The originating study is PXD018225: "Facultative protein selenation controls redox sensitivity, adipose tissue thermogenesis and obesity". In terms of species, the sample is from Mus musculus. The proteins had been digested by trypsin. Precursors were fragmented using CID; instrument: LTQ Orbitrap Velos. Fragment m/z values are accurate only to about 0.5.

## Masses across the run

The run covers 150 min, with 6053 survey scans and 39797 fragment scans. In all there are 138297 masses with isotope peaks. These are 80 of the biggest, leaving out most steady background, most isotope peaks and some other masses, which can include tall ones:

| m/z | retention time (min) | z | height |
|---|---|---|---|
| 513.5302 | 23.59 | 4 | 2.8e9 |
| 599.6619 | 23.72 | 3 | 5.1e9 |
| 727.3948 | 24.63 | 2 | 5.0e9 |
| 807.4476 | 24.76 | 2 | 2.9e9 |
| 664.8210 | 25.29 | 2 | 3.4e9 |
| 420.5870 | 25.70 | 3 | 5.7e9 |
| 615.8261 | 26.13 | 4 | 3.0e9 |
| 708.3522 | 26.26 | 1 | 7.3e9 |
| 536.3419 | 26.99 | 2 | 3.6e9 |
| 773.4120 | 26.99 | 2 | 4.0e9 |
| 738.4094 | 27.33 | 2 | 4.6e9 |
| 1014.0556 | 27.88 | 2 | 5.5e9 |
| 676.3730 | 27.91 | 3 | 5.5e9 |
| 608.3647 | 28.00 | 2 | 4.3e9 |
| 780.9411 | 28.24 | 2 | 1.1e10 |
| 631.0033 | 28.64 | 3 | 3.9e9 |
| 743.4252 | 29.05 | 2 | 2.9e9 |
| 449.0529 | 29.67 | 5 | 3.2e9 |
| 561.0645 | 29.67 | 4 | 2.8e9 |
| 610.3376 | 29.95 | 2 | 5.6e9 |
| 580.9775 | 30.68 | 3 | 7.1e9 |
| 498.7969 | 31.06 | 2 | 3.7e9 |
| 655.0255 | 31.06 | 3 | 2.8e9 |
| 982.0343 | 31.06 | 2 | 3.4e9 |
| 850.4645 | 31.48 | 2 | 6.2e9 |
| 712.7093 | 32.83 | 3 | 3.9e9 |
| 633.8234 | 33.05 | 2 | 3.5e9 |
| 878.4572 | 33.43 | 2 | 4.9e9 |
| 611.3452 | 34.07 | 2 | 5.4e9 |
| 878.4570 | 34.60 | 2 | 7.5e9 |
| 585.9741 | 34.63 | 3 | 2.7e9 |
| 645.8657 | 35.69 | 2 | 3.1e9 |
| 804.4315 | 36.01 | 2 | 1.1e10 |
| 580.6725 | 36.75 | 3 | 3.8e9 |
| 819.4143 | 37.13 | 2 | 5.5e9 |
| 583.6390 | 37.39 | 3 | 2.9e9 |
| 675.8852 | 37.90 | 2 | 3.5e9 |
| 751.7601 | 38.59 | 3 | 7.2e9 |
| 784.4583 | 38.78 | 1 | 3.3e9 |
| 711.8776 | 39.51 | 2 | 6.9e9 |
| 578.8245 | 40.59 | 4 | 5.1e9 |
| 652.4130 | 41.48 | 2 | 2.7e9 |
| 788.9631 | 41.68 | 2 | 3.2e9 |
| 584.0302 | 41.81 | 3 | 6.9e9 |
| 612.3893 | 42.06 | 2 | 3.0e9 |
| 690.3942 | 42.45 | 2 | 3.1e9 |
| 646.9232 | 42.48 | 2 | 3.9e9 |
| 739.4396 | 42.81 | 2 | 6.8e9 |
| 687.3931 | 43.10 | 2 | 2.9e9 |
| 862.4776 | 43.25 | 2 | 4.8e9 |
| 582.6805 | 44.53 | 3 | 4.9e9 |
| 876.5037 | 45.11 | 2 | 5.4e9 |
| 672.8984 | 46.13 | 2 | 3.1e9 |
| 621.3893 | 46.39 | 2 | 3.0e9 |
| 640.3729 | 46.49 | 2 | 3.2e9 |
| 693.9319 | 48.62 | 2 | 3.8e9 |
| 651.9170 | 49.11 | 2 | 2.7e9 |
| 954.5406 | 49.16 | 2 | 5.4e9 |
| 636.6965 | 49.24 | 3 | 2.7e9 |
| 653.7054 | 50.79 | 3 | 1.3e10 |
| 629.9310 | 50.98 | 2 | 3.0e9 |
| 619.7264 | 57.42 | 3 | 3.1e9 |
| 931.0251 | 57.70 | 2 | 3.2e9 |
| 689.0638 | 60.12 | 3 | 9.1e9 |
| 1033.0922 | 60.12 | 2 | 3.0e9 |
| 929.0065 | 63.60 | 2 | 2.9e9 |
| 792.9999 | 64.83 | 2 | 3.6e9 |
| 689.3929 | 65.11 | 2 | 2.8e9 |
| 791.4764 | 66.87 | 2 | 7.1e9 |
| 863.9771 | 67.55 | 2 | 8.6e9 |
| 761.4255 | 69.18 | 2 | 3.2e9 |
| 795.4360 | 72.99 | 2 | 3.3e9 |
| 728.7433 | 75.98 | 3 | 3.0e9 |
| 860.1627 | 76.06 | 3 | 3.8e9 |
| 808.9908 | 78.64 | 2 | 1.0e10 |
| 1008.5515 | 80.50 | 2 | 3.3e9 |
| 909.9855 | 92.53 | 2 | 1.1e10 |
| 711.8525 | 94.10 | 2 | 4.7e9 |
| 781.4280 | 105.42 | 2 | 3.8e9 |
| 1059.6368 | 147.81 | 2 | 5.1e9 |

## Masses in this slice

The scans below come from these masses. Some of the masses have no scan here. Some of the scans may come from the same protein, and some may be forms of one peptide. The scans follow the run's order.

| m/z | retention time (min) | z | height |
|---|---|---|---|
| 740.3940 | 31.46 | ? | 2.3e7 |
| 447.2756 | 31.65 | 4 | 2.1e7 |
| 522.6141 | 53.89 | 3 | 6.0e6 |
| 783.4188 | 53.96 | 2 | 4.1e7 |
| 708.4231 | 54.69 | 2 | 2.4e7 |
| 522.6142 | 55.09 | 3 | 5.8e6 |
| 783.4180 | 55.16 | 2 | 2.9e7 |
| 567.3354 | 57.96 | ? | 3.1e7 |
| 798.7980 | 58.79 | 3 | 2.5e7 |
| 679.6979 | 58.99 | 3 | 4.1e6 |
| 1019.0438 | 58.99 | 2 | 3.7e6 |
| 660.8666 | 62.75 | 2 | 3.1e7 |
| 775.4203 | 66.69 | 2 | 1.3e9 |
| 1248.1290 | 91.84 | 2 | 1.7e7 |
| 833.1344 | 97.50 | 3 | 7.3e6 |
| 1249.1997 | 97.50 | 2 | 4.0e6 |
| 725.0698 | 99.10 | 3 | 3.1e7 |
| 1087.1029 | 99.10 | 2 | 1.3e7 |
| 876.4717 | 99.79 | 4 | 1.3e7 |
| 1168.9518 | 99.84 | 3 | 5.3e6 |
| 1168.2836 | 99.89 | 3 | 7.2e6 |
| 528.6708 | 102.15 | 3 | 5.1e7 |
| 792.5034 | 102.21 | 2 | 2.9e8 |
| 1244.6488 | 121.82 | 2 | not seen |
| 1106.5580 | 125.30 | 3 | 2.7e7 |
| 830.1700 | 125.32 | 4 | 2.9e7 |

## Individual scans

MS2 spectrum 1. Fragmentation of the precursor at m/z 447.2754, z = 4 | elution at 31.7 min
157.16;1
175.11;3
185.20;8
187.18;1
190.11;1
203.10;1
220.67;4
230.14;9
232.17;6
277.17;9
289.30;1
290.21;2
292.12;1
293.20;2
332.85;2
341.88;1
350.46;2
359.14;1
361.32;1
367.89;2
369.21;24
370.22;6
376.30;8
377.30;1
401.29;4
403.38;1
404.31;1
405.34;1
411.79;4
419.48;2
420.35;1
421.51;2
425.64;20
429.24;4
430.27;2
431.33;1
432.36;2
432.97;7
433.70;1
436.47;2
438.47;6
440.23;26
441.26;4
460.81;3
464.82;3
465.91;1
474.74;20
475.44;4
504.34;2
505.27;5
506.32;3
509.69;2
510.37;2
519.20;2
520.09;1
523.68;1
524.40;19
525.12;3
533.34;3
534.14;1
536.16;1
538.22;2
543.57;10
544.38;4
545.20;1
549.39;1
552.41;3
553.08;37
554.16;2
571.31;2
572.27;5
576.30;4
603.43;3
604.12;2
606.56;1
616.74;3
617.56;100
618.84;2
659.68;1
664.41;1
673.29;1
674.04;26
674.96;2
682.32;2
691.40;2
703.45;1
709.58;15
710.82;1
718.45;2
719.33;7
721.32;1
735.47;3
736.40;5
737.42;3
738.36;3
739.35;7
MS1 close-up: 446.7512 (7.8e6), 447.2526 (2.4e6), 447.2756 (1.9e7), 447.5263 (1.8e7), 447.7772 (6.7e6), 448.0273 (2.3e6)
Explained peaks: 175.11 is y1+, 232.17 is y2+, 369.21 is y3+, 440.23 is y4+, 277.17 is y5++, 682.32 is y6+, 739.35 is y7+, 474.74 is b4++, 524.40 is b5++, 553.08 is b6++, 617.56 is b7++, 674.04 is b8++, 709.58 is b9++, 543.57 is y10++ or b6-H2O++, 441.26 is y4+ isotope
Top hit: (+229.16)-K(+229.16)LTFVGELAHGR, probability 0.99

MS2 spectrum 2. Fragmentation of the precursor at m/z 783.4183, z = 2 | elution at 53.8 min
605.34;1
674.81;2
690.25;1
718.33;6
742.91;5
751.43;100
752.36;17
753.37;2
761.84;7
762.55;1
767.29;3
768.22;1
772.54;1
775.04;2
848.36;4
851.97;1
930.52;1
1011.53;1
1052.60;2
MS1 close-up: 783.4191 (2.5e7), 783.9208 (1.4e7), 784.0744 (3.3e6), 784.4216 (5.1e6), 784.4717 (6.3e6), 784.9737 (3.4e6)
Explained peaks: 751.43 is y3+, 848.36 is y4+, 718.33 is b4+, 752.36 is y3+ isotope
Top hit: (+229.16)-NFNLPM(+15.99)C(+125.05)K(+229.16), probability 0.90

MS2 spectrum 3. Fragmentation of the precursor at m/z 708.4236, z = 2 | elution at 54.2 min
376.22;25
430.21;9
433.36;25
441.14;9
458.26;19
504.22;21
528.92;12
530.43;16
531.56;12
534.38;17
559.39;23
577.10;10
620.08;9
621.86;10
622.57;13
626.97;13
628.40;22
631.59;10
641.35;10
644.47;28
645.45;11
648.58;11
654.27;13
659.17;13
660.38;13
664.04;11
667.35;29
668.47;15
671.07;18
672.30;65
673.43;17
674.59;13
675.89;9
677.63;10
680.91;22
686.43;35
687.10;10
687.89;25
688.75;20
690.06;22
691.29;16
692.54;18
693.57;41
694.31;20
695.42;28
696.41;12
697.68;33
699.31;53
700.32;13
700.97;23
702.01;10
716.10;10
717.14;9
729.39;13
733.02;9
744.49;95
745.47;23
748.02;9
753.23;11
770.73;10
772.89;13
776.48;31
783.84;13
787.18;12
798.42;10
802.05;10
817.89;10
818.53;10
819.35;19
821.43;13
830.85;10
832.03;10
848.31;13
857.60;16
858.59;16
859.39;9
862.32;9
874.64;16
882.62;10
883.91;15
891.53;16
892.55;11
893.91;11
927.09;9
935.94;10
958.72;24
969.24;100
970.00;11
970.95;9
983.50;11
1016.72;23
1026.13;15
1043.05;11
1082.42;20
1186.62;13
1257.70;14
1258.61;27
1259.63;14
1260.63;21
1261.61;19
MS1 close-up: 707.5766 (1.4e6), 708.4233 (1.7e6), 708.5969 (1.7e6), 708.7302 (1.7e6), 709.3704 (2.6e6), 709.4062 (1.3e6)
Explained peaks: 376.22 is y1+, 433.36 is y2+, 534.38 is y3+, 744.49 is y5+, 857.60 is y6+, 958.72 is y7+, 458.26 is b1+, 559.39 is b2+, 672.30 is b3+, 882.62 is b5+, 983.50 is b6+, 430.21 is a1+, 644.47 is a3+, 699.31 is prec-H2O++, 673.43 is b3+ isotope, 745.47 is y5+ isotope
Top hit: (+229.16)-C(+125.05)TLPLTGK(+229.16), probability 0.98

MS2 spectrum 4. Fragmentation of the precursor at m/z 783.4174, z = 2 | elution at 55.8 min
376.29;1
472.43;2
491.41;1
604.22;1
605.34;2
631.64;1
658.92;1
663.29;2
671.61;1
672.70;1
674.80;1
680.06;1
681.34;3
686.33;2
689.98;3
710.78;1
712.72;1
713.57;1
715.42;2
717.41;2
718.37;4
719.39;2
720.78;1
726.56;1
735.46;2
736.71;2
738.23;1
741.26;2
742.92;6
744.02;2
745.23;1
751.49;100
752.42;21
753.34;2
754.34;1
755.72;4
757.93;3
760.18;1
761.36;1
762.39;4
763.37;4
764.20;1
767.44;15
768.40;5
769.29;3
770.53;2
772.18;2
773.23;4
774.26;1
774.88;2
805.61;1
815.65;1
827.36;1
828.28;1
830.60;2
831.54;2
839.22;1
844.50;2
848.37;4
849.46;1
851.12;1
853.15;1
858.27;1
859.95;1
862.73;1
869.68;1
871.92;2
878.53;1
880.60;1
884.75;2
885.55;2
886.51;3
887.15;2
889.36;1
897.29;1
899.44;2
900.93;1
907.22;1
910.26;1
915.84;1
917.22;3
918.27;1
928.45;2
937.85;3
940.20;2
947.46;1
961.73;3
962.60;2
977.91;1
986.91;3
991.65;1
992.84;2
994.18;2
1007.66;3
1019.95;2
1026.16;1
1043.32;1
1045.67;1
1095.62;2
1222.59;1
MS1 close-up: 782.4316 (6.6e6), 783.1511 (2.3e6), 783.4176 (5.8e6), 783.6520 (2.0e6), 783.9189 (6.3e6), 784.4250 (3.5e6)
The same precursor as scan 2, but 2 min later. The peaks in common include that scan's b4+, y3+ and y4+.
Explained peaks: 751.49 is y3+, 848.37 is y4+, 961.73 is y5+, 718.37 is b4+, 719.39 is b4+ isotope, 752.42 is y3+ isotope, 849.46 is y4+ isotope
Top hit: (+229.16)-NFNLPM(+15.99)C(+125.05)K(+229.16), probability 0.98

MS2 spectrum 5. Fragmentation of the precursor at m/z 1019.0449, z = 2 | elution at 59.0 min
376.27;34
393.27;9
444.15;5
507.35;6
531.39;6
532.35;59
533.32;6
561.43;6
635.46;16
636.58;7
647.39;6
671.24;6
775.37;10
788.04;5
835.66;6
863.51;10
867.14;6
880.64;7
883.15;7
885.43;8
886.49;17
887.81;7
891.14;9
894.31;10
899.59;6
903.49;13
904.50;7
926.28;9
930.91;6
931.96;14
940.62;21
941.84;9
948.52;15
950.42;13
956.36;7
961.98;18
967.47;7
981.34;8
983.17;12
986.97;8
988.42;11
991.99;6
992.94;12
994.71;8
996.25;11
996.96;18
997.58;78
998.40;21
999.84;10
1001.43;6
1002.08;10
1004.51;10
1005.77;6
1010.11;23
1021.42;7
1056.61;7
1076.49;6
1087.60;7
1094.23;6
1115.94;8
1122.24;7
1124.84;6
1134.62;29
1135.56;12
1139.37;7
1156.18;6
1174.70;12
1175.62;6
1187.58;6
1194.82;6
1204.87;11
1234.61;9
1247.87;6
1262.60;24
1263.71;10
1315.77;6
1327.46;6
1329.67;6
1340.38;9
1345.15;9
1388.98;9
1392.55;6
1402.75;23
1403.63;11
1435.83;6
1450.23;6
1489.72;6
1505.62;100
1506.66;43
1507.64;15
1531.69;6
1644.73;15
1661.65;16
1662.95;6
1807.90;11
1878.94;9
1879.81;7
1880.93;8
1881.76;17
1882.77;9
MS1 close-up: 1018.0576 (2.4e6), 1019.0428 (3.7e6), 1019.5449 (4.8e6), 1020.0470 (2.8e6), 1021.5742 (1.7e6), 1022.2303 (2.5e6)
Explained peaks: 376.27 is y1+, 532.35 is y3+, 647.39 is y4+, 775.37 is y5+, 903.49 is y6+, 1087.60 is y8+, 1174.70 is y9+, 1402.75 is y10+, 1531.69 is y11+, 393.27 is b1+, 635.46 is b3+, 863.51 is b4+, 950.42 is b5+, 1021.42 is b6+, 1134.62 is b7+, 1262.60 is b8+, 1505.62 is b10+, 1661.65 is b12+, 885.43 is y6-H2O+, 886.49 is y6-NH3+, 1234.61 is a8+, 1644.73 is y12+ or b12-NH3+, 1010.11 is prec-H2O++, 533.32 is y3+ isotope, 636.58 is b3+ isotope, 904.50 is y6+ isotope, 1135.56 is b7+ isotope, 1175.62 is y9+ isotope, 1263.71 is b8+ isotope, 1403.63 is y10+ isotope, 1506.66 is b10+ isotope
Top hit: (+229.16)-YLEC(+125.05)SALQQDGVK(+229.16), probability 0.99

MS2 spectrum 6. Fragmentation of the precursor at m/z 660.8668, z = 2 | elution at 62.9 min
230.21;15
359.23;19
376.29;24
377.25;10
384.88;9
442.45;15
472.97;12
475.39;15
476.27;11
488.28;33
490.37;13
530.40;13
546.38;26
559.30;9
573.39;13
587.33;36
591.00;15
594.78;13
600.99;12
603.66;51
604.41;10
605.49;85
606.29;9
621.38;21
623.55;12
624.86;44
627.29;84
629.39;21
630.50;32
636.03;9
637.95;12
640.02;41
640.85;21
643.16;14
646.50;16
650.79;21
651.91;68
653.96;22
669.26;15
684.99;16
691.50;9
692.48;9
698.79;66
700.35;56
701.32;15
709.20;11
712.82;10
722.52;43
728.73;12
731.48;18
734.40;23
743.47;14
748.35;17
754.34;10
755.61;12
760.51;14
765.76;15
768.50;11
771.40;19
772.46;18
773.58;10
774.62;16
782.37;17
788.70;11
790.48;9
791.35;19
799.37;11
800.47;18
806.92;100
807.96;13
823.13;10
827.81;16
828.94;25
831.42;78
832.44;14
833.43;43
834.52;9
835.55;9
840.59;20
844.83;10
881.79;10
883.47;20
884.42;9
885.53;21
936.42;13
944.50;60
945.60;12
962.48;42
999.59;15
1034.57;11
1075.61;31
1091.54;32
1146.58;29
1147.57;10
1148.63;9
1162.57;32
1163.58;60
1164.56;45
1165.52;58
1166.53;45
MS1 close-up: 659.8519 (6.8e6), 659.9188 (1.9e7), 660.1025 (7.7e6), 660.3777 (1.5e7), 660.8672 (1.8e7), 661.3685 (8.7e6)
Explained peaks: 490.37 is y4+, 621.38 is y5+, 734.40 is y6+, 833.43 is y7+, 962.48 is y8+, 359.23 is b1+, 488.28 is b2+, 587.33 is b3+, 700.35 is b4+, 831.42 is b5+, 944.50 is b6+, 1075.61 is b7+, 1146.58 is b8+, 559.30 is a3+, 651.91 is prec-H2O++, 701.32 is b4+ isotope, 832.44 is b5+ isotope, 834.52 is y7+ isotope, 945.60 is b6+ isotope, 1147.57 is b8+ isotope
Top hit: (+229.16)-EEVLMLMAR, probability 0.99

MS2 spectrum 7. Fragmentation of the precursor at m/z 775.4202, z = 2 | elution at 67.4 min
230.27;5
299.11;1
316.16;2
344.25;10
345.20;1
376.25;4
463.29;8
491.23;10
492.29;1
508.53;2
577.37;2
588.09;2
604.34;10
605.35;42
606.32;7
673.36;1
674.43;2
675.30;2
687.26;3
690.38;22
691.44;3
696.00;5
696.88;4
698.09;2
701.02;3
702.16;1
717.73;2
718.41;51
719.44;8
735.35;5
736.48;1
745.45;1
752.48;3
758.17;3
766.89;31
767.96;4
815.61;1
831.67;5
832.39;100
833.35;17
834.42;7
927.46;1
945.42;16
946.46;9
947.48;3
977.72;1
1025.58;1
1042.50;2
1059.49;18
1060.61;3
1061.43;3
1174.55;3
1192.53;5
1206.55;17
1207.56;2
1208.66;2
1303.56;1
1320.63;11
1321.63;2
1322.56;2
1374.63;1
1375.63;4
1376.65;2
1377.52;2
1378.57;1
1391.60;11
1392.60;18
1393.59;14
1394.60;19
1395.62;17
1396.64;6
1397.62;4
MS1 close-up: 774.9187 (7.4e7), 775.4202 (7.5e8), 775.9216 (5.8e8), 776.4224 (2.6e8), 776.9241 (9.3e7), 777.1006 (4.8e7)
Against scan 4, this peptide measures about 15.99 Da lighter. Recurring here: scan 4's b4+. Moved by the same mass: scan 4's y3+ to 735.35, y4+ to 832.39, y5+ to 945.42.
Explained peaks: 376.25 is y1+, 604.34 is y2+, 735.35 is y3+, 832.39 is y4+, 945.42 is y5+, 1059.49 is y6+, 1206.55 is y7+, 344.25 is b1+, 491.23 is b2+, 605.35 is b3+, 718.41 is b4+, 1174.55 is b7+, 463.29 is a2+, 690.38 is a4+, 492.29 is b2+ isotope, 606.32 is b3+ isotope, 719.44 is b4+ isotope, 736.48 is y3+ isotope, 833.35 is y4+ isotope, 1060.61 is y6+ isotope, 1207.56 is y7+ isotope
Top hit: (+229.16)-NFNLPMC(+125.05)K(+229.16), probability 0.99

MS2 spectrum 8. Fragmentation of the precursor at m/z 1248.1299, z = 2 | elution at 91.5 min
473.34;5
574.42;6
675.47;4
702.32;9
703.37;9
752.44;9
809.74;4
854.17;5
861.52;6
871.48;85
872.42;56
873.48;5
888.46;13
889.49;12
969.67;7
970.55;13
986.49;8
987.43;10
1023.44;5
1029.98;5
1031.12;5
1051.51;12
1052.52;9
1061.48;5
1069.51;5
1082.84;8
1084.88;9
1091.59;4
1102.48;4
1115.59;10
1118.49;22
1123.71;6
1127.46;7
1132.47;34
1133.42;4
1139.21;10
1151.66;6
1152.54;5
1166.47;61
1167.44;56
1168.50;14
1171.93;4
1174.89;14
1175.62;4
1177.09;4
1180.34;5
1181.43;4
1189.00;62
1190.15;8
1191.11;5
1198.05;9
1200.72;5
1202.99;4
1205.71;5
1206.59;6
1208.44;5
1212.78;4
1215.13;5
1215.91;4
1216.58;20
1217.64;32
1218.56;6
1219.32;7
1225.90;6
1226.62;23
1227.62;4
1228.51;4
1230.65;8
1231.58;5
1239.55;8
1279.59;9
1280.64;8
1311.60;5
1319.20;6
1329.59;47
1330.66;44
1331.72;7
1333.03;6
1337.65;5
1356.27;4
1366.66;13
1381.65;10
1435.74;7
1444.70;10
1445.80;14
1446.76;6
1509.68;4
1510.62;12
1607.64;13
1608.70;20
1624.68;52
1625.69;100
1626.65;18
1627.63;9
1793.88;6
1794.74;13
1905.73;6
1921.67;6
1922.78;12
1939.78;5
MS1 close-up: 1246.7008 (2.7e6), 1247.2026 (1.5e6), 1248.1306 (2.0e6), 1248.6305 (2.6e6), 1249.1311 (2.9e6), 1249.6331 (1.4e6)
Explained peaks: 871.48 is y8+, 986.49 is y9+, 1115.59 is y10+, 1216.58 is y11+, 1329.59 is y12+, 1444.70 is y13+, 1793.88 is y15+, 473.34 is b2+, 702.32 is b4+, 888.46 is b5+, 1051.51 is b6+, 1166.47 is b7+, 1279.59 is b8+, 1509.68 is b10+, 1624.68 is b11+, 1132.47 is b17++, 1189.00 is b18++, 1311.60 is y12-H2O+, 1023.44 is a6+, 1607.64 is y14+ or b11-NH3+, 872.42 is y8+ isotope, 1052.52 is b6+ isotope, 1167.44 is b7+ isotope, 1280.64 is b8+ isotope, 1330.66 is y12+ isotope
Top hit: (+229.16)-GWTQWYDLTEDGTRPQVIT, probability 0.99

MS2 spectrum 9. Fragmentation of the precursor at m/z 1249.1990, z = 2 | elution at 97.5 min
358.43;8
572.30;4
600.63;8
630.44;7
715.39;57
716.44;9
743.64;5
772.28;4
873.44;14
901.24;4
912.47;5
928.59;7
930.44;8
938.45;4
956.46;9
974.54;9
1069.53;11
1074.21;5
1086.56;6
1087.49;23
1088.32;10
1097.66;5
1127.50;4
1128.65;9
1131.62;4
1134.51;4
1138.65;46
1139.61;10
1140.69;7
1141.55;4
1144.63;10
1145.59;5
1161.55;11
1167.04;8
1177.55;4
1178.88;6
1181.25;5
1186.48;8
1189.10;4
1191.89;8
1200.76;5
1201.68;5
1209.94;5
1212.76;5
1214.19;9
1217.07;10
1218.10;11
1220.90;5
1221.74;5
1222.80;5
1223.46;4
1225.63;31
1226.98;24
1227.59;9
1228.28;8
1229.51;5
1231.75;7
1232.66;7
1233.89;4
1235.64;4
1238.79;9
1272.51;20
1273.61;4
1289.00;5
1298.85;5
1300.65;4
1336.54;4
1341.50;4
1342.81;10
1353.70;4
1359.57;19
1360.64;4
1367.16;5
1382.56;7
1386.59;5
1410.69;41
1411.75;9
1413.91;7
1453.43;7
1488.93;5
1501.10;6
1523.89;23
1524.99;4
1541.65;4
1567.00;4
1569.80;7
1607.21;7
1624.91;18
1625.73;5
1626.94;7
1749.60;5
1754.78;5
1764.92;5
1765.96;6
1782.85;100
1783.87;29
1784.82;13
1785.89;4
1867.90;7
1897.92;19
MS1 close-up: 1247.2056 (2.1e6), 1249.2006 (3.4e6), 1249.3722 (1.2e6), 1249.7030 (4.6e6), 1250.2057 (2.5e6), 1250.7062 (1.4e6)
Explained peaks: 630.44 is y5+, 928.59 is y8+, 1138.65 is y10+, 1225.63 is y11+, 1353.70 is y12+, 1410.69 is y13+, 1523.89 is y14+, 1624.91 is y15+, 1782.85 is y17+, 1897.92 is y18+, 715.39 is b4+, 772.28 is b5+, 873.44 is b6+, 974.54 is b7+, 1087.49 is b8+, 1144.63 is b9+, 1272.51 is b10+, 1359.57 is b11+, 1569.80 is b13+, 1626.94 is b14+, 1754.78 is b15+, 1867.90 is b16+, 1764.92 is y17-H2O+, 956.46 is b7-H2O+, 1069.53 is b8-H2O+, 1127.50 is b9-NH3+, 1341.50 is b11-H2O+, 572.30 is a3+, 716.44 is b4+ isotope, 1088.32 is b8+ isotope, 1139.61 is y10+ isotope, 1145.59 is b9+ isotope, 1273.61 is b10+ isotope, 1360.64 is b11+ isotope, 1411.75 is y13+ isotope, 1524.99 is y14+ isotope, 1625.73 is y15+ isotope, 1783.87 is y17+ isotope
Top hit: (+229.16)-QLEN(+0.98)GTTLGQSPLGQIQLTIR, probability 0.99

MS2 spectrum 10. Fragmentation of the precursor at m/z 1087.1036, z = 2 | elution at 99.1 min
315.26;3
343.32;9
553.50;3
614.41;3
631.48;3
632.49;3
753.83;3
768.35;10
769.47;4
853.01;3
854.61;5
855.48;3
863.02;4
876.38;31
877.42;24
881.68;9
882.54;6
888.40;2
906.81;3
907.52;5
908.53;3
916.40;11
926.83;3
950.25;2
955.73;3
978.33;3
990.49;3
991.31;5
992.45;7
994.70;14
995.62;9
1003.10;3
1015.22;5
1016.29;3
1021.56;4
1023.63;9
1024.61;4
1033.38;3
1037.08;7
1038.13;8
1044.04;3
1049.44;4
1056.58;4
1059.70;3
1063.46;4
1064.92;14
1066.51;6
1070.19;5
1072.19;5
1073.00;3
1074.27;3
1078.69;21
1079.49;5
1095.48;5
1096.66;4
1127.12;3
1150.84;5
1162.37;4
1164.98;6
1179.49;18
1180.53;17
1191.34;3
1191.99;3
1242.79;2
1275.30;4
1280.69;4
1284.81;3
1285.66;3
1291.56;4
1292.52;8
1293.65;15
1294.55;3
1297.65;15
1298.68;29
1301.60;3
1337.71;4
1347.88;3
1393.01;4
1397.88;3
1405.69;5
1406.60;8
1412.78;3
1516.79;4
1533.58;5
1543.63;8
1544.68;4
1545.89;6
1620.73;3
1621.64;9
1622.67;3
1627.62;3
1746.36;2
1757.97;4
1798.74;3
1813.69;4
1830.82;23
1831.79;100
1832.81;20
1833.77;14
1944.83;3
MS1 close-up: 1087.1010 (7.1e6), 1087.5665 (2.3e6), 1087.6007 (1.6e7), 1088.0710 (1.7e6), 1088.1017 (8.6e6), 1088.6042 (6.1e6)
Explained peaks: 631.48 is y5+, 876.38 is y7+, 991.31 is y8+, 1179.49 is y10+, 1292.52 is y11+, 1405.69 is y12+, 1533.58 is y13+, 1620.73 is y14+, 1830.82 is y16+, 916.40 is y16++, 343.32 is b1+, 553.50 is b3+, 768.35 is b5+, 881.68 is b6+, 994.70 is b7+, 1297.65 is b10+, 1162.37 is y10-NH3+, 1516.79 is y13-NH3+, 1280.69 is b10-NH3+, 315.26 is a1+, 769.47 is b5+ isotope, 882.54 is b6+ isotope, 995.62 is b7+ isotope
Top hit: (+229.16)-IPLSQLLTSDNMTINQR, probability 0.99

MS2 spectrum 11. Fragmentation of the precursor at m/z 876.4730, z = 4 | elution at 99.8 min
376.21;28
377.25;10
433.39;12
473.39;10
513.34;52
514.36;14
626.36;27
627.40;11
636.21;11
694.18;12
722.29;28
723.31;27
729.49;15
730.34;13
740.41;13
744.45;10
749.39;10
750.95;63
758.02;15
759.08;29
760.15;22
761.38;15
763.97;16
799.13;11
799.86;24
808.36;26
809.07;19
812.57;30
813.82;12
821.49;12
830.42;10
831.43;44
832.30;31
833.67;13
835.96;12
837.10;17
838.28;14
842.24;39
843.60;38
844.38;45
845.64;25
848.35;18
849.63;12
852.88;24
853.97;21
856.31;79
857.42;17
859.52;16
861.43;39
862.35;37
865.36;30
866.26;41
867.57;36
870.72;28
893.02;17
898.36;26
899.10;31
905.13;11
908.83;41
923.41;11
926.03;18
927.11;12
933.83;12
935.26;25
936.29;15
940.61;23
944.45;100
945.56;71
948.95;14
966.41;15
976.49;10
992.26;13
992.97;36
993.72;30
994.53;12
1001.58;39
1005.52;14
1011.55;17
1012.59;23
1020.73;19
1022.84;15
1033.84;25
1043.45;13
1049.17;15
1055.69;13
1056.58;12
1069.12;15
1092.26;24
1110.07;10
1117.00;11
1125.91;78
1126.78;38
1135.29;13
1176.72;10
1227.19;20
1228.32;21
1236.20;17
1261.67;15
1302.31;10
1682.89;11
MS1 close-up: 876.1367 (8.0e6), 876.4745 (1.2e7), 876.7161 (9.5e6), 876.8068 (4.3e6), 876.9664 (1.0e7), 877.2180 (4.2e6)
Explained peaks: 376.21 is y1+, 843.60 is y5+, 750.95 is y14++, 837.10 is y16++, 865.36 is y17++, 908.83 is y18++, 944.45 is y19++, 849.63 is y25+++, 966.41 is b18++, 1302.31 is b27++, 626.36 is b5-H2O+, 940.61 is b8-NH3+, 992.97 is b19-H2O++, 377.25 is y1+ isotope, 627.40 is b5-H2O+ isotope
Top hit: (+229.16)-GAQTGTLVEEMVAVASGTAGGDDGGAAGRPLTK(+229.16), probability 0.90

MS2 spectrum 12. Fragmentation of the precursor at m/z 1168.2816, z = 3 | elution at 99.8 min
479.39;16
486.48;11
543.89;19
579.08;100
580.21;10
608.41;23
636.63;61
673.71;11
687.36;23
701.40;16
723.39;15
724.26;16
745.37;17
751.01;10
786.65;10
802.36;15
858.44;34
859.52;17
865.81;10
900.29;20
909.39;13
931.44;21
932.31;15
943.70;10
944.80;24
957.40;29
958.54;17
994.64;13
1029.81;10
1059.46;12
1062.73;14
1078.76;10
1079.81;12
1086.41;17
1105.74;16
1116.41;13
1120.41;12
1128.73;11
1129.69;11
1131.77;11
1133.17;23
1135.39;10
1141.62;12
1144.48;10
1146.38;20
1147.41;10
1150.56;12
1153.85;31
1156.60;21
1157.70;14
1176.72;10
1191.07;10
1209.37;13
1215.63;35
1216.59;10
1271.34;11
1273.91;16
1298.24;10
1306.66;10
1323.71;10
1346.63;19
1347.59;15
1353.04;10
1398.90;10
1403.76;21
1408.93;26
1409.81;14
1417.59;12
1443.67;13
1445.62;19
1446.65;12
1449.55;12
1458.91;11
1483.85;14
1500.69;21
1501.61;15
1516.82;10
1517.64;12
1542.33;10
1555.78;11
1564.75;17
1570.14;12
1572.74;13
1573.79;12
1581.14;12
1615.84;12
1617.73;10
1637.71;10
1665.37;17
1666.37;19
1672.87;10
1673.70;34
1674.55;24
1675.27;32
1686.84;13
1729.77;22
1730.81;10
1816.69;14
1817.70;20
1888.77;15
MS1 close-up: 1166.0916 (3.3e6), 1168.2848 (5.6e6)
Explained peaks: 687.36 is y4+, 1156.60 is y10+, 579.08 is y10++, 636.63 is y11++, 1443.67 is y13+, 1500.69 is y14+, 751.01 is y14++, 1672.87 is y16+, 1729.77 is y17+, 909.39 is y18++, 1144.48 is y23++, 1209.37 is y24++, 1458.91 is y29++, 745.37 is b6+, 858.44 is b7+, 1215.63 is b10+, 1346.63 is b11+, 1445.62 is b12+, 1615.84 is b14+, 1686.84 is b15+, 1059.46 is b21++, 1116.41 is b22++, 957.40 is b8+ or b18-H2O++, 859.52 is b7+ isotope, 1157.70 is y10+ isotope, 1216.59 is b10+ isotope, 1347.59 is b11+ isotope, 1446.65 is b12+ isotope, 1501.61 is y14+ isotope, 1730.81 is y17+ isotope
Top hit: (+229.16)-GAQTGTLVEEMVAVASGTAGGDDGGAAGRPLTK(+229.16), probability 0.99

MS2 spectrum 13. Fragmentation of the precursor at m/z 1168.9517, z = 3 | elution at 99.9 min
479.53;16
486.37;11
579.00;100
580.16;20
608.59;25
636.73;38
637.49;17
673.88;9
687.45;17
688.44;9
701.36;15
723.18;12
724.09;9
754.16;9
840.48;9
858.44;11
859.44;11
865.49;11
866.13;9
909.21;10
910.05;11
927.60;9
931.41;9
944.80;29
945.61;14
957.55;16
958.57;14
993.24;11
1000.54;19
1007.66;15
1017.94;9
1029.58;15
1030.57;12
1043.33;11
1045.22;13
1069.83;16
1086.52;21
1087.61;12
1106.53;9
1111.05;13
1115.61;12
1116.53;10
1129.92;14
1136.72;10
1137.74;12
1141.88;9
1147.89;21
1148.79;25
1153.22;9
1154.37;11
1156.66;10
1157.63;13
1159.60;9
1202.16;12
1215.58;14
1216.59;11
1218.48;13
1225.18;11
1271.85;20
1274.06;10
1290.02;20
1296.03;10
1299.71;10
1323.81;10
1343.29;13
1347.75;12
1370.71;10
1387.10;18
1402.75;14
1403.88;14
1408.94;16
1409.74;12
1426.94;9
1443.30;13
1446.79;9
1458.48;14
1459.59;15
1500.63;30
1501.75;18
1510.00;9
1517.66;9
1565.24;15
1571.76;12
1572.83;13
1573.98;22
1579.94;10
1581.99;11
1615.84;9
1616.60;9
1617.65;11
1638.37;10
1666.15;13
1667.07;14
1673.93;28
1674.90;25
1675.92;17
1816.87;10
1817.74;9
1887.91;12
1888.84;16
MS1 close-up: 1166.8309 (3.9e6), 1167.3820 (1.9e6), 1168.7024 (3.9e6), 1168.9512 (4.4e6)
Explained peaks: 687.45 is y4+, 1156.66 is y10+, 579.00 is y10++, 1271.85 is y11+, 636.73 is y11++, 1500.63 is y14+, 1571.76 is y15+, 865.49 is y17++, 1816.87 is y18+, 909.21 is y18++, 1887.91 is y19+, 944.80 is y19++, 1029.58 is y21++, 486.37 is b3+, 858.44 is b7+, 957.55 is b8+, 1086.52 is b9+, 1215.58 is b10+, 1615.84 is b14+, 1408.94 is b29++, 840.48 is b7-H2O+, 688.44 is y4+ isotope, 1087.61 is b9+ isotope, 1216.59 is b10+ isotope, 1501.75 is y14+ isotope, 1572.83 is y15+ isotope, 1817.74 is y18+ isotope, 1888.84 is y19+ isotope
Top hit: (+229.16)-GAQTGTLVEEMVAVASGTAGGDDGGAAGRPLTK(+229.16) via the M+2 peak, probability 0.99

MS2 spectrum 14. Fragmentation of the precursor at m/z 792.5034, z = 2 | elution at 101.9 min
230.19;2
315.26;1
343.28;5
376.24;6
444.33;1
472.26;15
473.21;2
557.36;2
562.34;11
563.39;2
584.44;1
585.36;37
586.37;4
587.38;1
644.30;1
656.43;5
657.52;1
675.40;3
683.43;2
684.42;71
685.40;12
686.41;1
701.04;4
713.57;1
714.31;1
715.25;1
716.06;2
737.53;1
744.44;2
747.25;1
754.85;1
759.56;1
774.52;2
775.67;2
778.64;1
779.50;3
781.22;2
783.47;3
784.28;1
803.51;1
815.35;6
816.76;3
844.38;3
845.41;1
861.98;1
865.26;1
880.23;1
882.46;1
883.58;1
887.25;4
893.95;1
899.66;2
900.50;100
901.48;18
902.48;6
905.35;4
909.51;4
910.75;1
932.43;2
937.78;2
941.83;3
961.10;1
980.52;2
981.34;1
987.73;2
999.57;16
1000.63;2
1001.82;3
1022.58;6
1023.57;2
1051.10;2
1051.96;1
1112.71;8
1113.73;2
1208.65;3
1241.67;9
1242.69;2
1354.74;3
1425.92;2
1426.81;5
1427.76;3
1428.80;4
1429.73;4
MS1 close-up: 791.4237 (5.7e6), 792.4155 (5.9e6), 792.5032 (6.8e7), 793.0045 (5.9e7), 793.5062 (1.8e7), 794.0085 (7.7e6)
Explained peaks: 376.24 is y1+, 562.34 is y2+, 675.40 is y3+, 900.50 is y5+, 999.57 is y6+, 1112.71 is y7+, 1241.67 is y8+, 343.28 is b1+, 472.26 is b2+, 585.36 is b3+, 684.42 is b4+, 909.51 is b6+, 1022.58 is b7+, 1208.65 is b8+, 557.36 is a3+, 656.43 is a4+, 783.47 is prec-H2O++, 473.21 is b2+ isotope, 563.39 is y2+ isotope, 586.37 is b3+ isotope, 685.40 is b4+ isotope, 901.48 is y5+ isotope, 1000.63 is y6+ isotope, 1023.57 is b7+ isotope, 1113.73 is y7+ isotope, 1242.69 is y8+ isotope
Top hit: (+229.16)-LELVPQIWK(+229.16), probability 0.99

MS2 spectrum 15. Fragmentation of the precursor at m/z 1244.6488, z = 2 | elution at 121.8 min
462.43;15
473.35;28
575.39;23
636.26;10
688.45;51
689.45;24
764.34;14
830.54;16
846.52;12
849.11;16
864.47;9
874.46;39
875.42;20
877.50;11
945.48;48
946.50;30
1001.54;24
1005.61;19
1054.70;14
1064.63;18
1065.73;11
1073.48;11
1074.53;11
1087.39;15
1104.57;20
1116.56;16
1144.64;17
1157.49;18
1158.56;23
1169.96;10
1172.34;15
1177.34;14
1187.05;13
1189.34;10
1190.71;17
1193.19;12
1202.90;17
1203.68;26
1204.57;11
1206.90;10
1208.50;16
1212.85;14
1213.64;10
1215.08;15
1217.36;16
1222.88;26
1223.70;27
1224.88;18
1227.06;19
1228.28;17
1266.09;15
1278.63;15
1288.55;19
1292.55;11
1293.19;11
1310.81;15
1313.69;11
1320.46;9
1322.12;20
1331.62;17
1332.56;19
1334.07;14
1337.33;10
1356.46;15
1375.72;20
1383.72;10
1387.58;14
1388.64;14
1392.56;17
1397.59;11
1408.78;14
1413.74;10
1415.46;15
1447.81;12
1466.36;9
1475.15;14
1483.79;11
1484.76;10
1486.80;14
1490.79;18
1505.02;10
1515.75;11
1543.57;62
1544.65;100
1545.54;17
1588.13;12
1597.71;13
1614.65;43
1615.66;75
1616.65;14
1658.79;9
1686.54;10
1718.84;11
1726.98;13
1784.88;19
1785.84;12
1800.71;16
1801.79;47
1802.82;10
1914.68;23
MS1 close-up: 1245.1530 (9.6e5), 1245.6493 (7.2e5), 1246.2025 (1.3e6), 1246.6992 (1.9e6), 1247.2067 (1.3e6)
Explained peaks: 830.54 is y6+, 1073.48 is y9+, 1331.62 is y11+, 1543.57 is y13+, 1614.65 is y14+, 1800.71 is y15+, 575.39 is b3+, 688.45 is b4+, 874.46 is b5+, 945.48 is b6+, 1157.49 is b8+, 1415.46 is b10+, 1658.79 is b13+, 1597.71 is y14-NH3+, 1397.59 is b10-H2O+, 846.52 is a5+, 689.45 is b4+ isotope, 875.42 is b5+ isotope, 946.50 is b6+ isotope
Top hit: (+229.16)-TMILWAPDEESGVWLEQVR, probability 0.99

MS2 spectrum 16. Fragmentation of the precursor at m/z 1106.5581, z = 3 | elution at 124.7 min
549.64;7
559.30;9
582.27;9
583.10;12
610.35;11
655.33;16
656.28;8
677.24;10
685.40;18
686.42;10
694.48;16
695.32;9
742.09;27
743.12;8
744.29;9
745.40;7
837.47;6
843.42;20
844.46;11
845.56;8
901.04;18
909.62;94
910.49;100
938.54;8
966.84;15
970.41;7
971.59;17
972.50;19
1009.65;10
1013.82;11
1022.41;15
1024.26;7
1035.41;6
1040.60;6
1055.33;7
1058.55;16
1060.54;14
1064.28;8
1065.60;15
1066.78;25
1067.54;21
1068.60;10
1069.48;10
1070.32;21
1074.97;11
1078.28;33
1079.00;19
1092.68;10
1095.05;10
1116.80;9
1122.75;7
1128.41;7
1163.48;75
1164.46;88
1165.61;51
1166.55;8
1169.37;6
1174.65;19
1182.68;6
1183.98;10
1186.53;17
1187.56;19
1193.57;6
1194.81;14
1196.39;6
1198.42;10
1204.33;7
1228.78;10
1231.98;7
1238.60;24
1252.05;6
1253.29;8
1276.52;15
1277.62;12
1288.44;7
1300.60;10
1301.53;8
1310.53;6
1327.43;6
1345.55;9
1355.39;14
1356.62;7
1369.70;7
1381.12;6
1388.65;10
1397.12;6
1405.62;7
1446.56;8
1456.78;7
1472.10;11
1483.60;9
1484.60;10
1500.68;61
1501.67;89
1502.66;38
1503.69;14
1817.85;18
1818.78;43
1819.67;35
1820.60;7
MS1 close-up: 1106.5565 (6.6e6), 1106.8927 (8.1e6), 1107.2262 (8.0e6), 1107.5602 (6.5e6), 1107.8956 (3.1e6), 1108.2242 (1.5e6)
Explained peaks: 610.35 is y3+, 1163.48 is y7+, 582.27 is y7++, 1276.52 is y8+, 1405.62 is y9+, 1817.85 is y12+, 909.62 is y12++, 1009.65 is y14++, 1066.78 is y15++, 1501.67 is y24++, 559.30 is b3+, 744.29 is b5+, 843.42 is b6+, 971.59 is b7+, 1058.55 is b8+, 1186.53 is b10+, 1300.60 is b11+, 694.48 is b12++, 1500.68 is b13+, 1078.28 is b18++, 1472.10 is b24++, 1388.65 is y9-NH3+, 1369.70 is b12-H2O+, 685.40 is b12-H2O++, 1345.55 is b22-H2O++, 844.46 is b6+ isotope, 1277.62 is y8+ isotope, 1301.53 is b11+ isotope
Top hit: (+229.16)-SEIANVQSGANSLPC(+125.05)SELPC(+125.05)DLSFK(+229.16), probability 0.99

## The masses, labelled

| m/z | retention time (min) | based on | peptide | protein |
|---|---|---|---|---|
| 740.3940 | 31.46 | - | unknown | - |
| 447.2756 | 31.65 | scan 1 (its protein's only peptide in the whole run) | (+229.16)-K(+229.16)LTFVGELAHGR | Man1b1 (rests on one peptide) |
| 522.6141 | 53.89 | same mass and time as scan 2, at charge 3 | (+229.16)-NFNLPM(+15.99)C(+125.05)K(+229.16) | Oxct1 |
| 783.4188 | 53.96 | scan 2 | (+229.16)-NFNLPM(+15.99)C(+125.05)K(+229.16) | Oxct1 |
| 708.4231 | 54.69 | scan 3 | (+229.16)-C(+125.05)TLPLTGK(+229.16) | Oxct1 |
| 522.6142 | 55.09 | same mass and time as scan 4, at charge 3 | (+229.16)-NFNLPM(+15.99)C(+125.05)K(+229.16) | Oxct1 |
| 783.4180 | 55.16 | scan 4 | (+229.16)-NFNLPM(+15.99)C(+125.05)K(+229.16) | Oxct1 |
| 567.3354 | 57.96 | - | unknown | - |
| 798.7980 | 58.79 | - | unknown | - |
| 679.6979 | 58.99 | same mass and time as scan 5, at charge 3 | (+229.16)-YLEC(+125.05)SALQQDGVK(+229.16) | Rhog |
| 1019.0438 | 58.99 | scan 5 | (+229.16)-YLEC(+125.05)SALQQDGVK(+229.16) | Rhog |
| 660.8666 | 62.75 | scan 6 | (+229.16)-EEVLMLMAR | Ptcd3 |
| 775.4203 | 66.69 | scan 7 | (+229.16)-NFNLPMC(+125.05)K(+229.16) | Oxct1 |
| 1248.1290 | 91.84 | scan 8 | (+229.16)-GWTQWYDLTEDGTRPQVIT | Esyt2 |
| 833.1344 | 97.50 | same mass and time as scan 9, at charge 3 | (+229.16)-QLEN(+0.98)GTTLGQSPLGQIQLTIR | Esyt2 |
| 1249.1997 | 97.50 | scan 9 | (+229.16)-QLEN(+0.98)GTTLGQSPLGQIQLTIR | Esyt2 |
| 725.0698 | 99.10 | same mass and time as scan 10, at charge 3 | (+229.16)-IPLSQLLTSDNMTINQR | Esyt2 |
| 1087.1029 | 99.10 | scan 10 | (+229.16)-IPLSQLLTSDNMTINQR | Esyt2 |
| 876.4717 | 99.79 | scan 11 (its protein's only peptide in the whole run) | (+229.16)-GAQTGTLVEEMVAVASGTAGGDDGGAAGRPLTK(+229.16) | Slc4a2 (rests on one peptide) |
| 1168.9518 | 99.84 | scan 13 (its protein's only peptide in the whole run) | (+229.16)-GAQTGTLVEEMVAVASGTAGGDDGGAAGRPLTK(+229.16) via the M+2 peak | Slc4a2 (rests on one peptide) |
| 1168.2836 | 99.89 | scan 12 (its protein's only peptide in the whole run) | (+229.16)-GAQTGTLVEEMVAVASGTAGGDDGGAAGRPLTK(+229.16) | Slc4a2 (rests on one peptide) |
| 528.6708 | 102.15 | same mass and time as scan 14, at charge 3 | (+229.16)-LELVPQIWK(+229.16) | Ptcd3 |
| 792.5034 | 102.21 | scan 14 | (+229.16)-LELVPQIWK(+229.16) | Ptcd3 |
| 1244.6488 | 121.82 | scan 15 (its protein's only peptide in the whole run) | (+229.16)-TMILWAPDEESGVWLEQVR | Elp2 (rests on one peptide) |
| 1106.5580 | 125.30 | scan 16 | (+229.16)-SEIANVQSGANSLPC(+125.05)SELPC(+125.05)DLSFK(+229.16) | Rtn4 |
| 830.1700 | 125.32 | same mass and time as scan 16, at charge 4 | (+229.16)-SEIANVQSGANSLPC(+125.05)SELPC(+125.05)DLSFK(+229.16) | Rtn4 |

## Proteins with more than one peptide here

- Scans 2, 3, 4 and 7: 2 peptides of Succinyl-CoA:3-ketoacid coenzyme A transferase 1, mitochondrial (Oxct1, Q9D0K2). These scans cover residues 229-236 and 456-463 of its 520 residues.
- Scans 6 and 14: 2 peptides of Small ribosomal subunit protein mS39 (Ptcd3, Q14C51). These scans cover residues 506-514 and 529-537 of its 685 residues.
- Scans 8, 9 and 10: 3 peptides of Extended synaptotagmin-2 (Esyt2, Q3TZZ7). These scans cover residues 542-558, 699-719 and 827-845 of its 845 residues.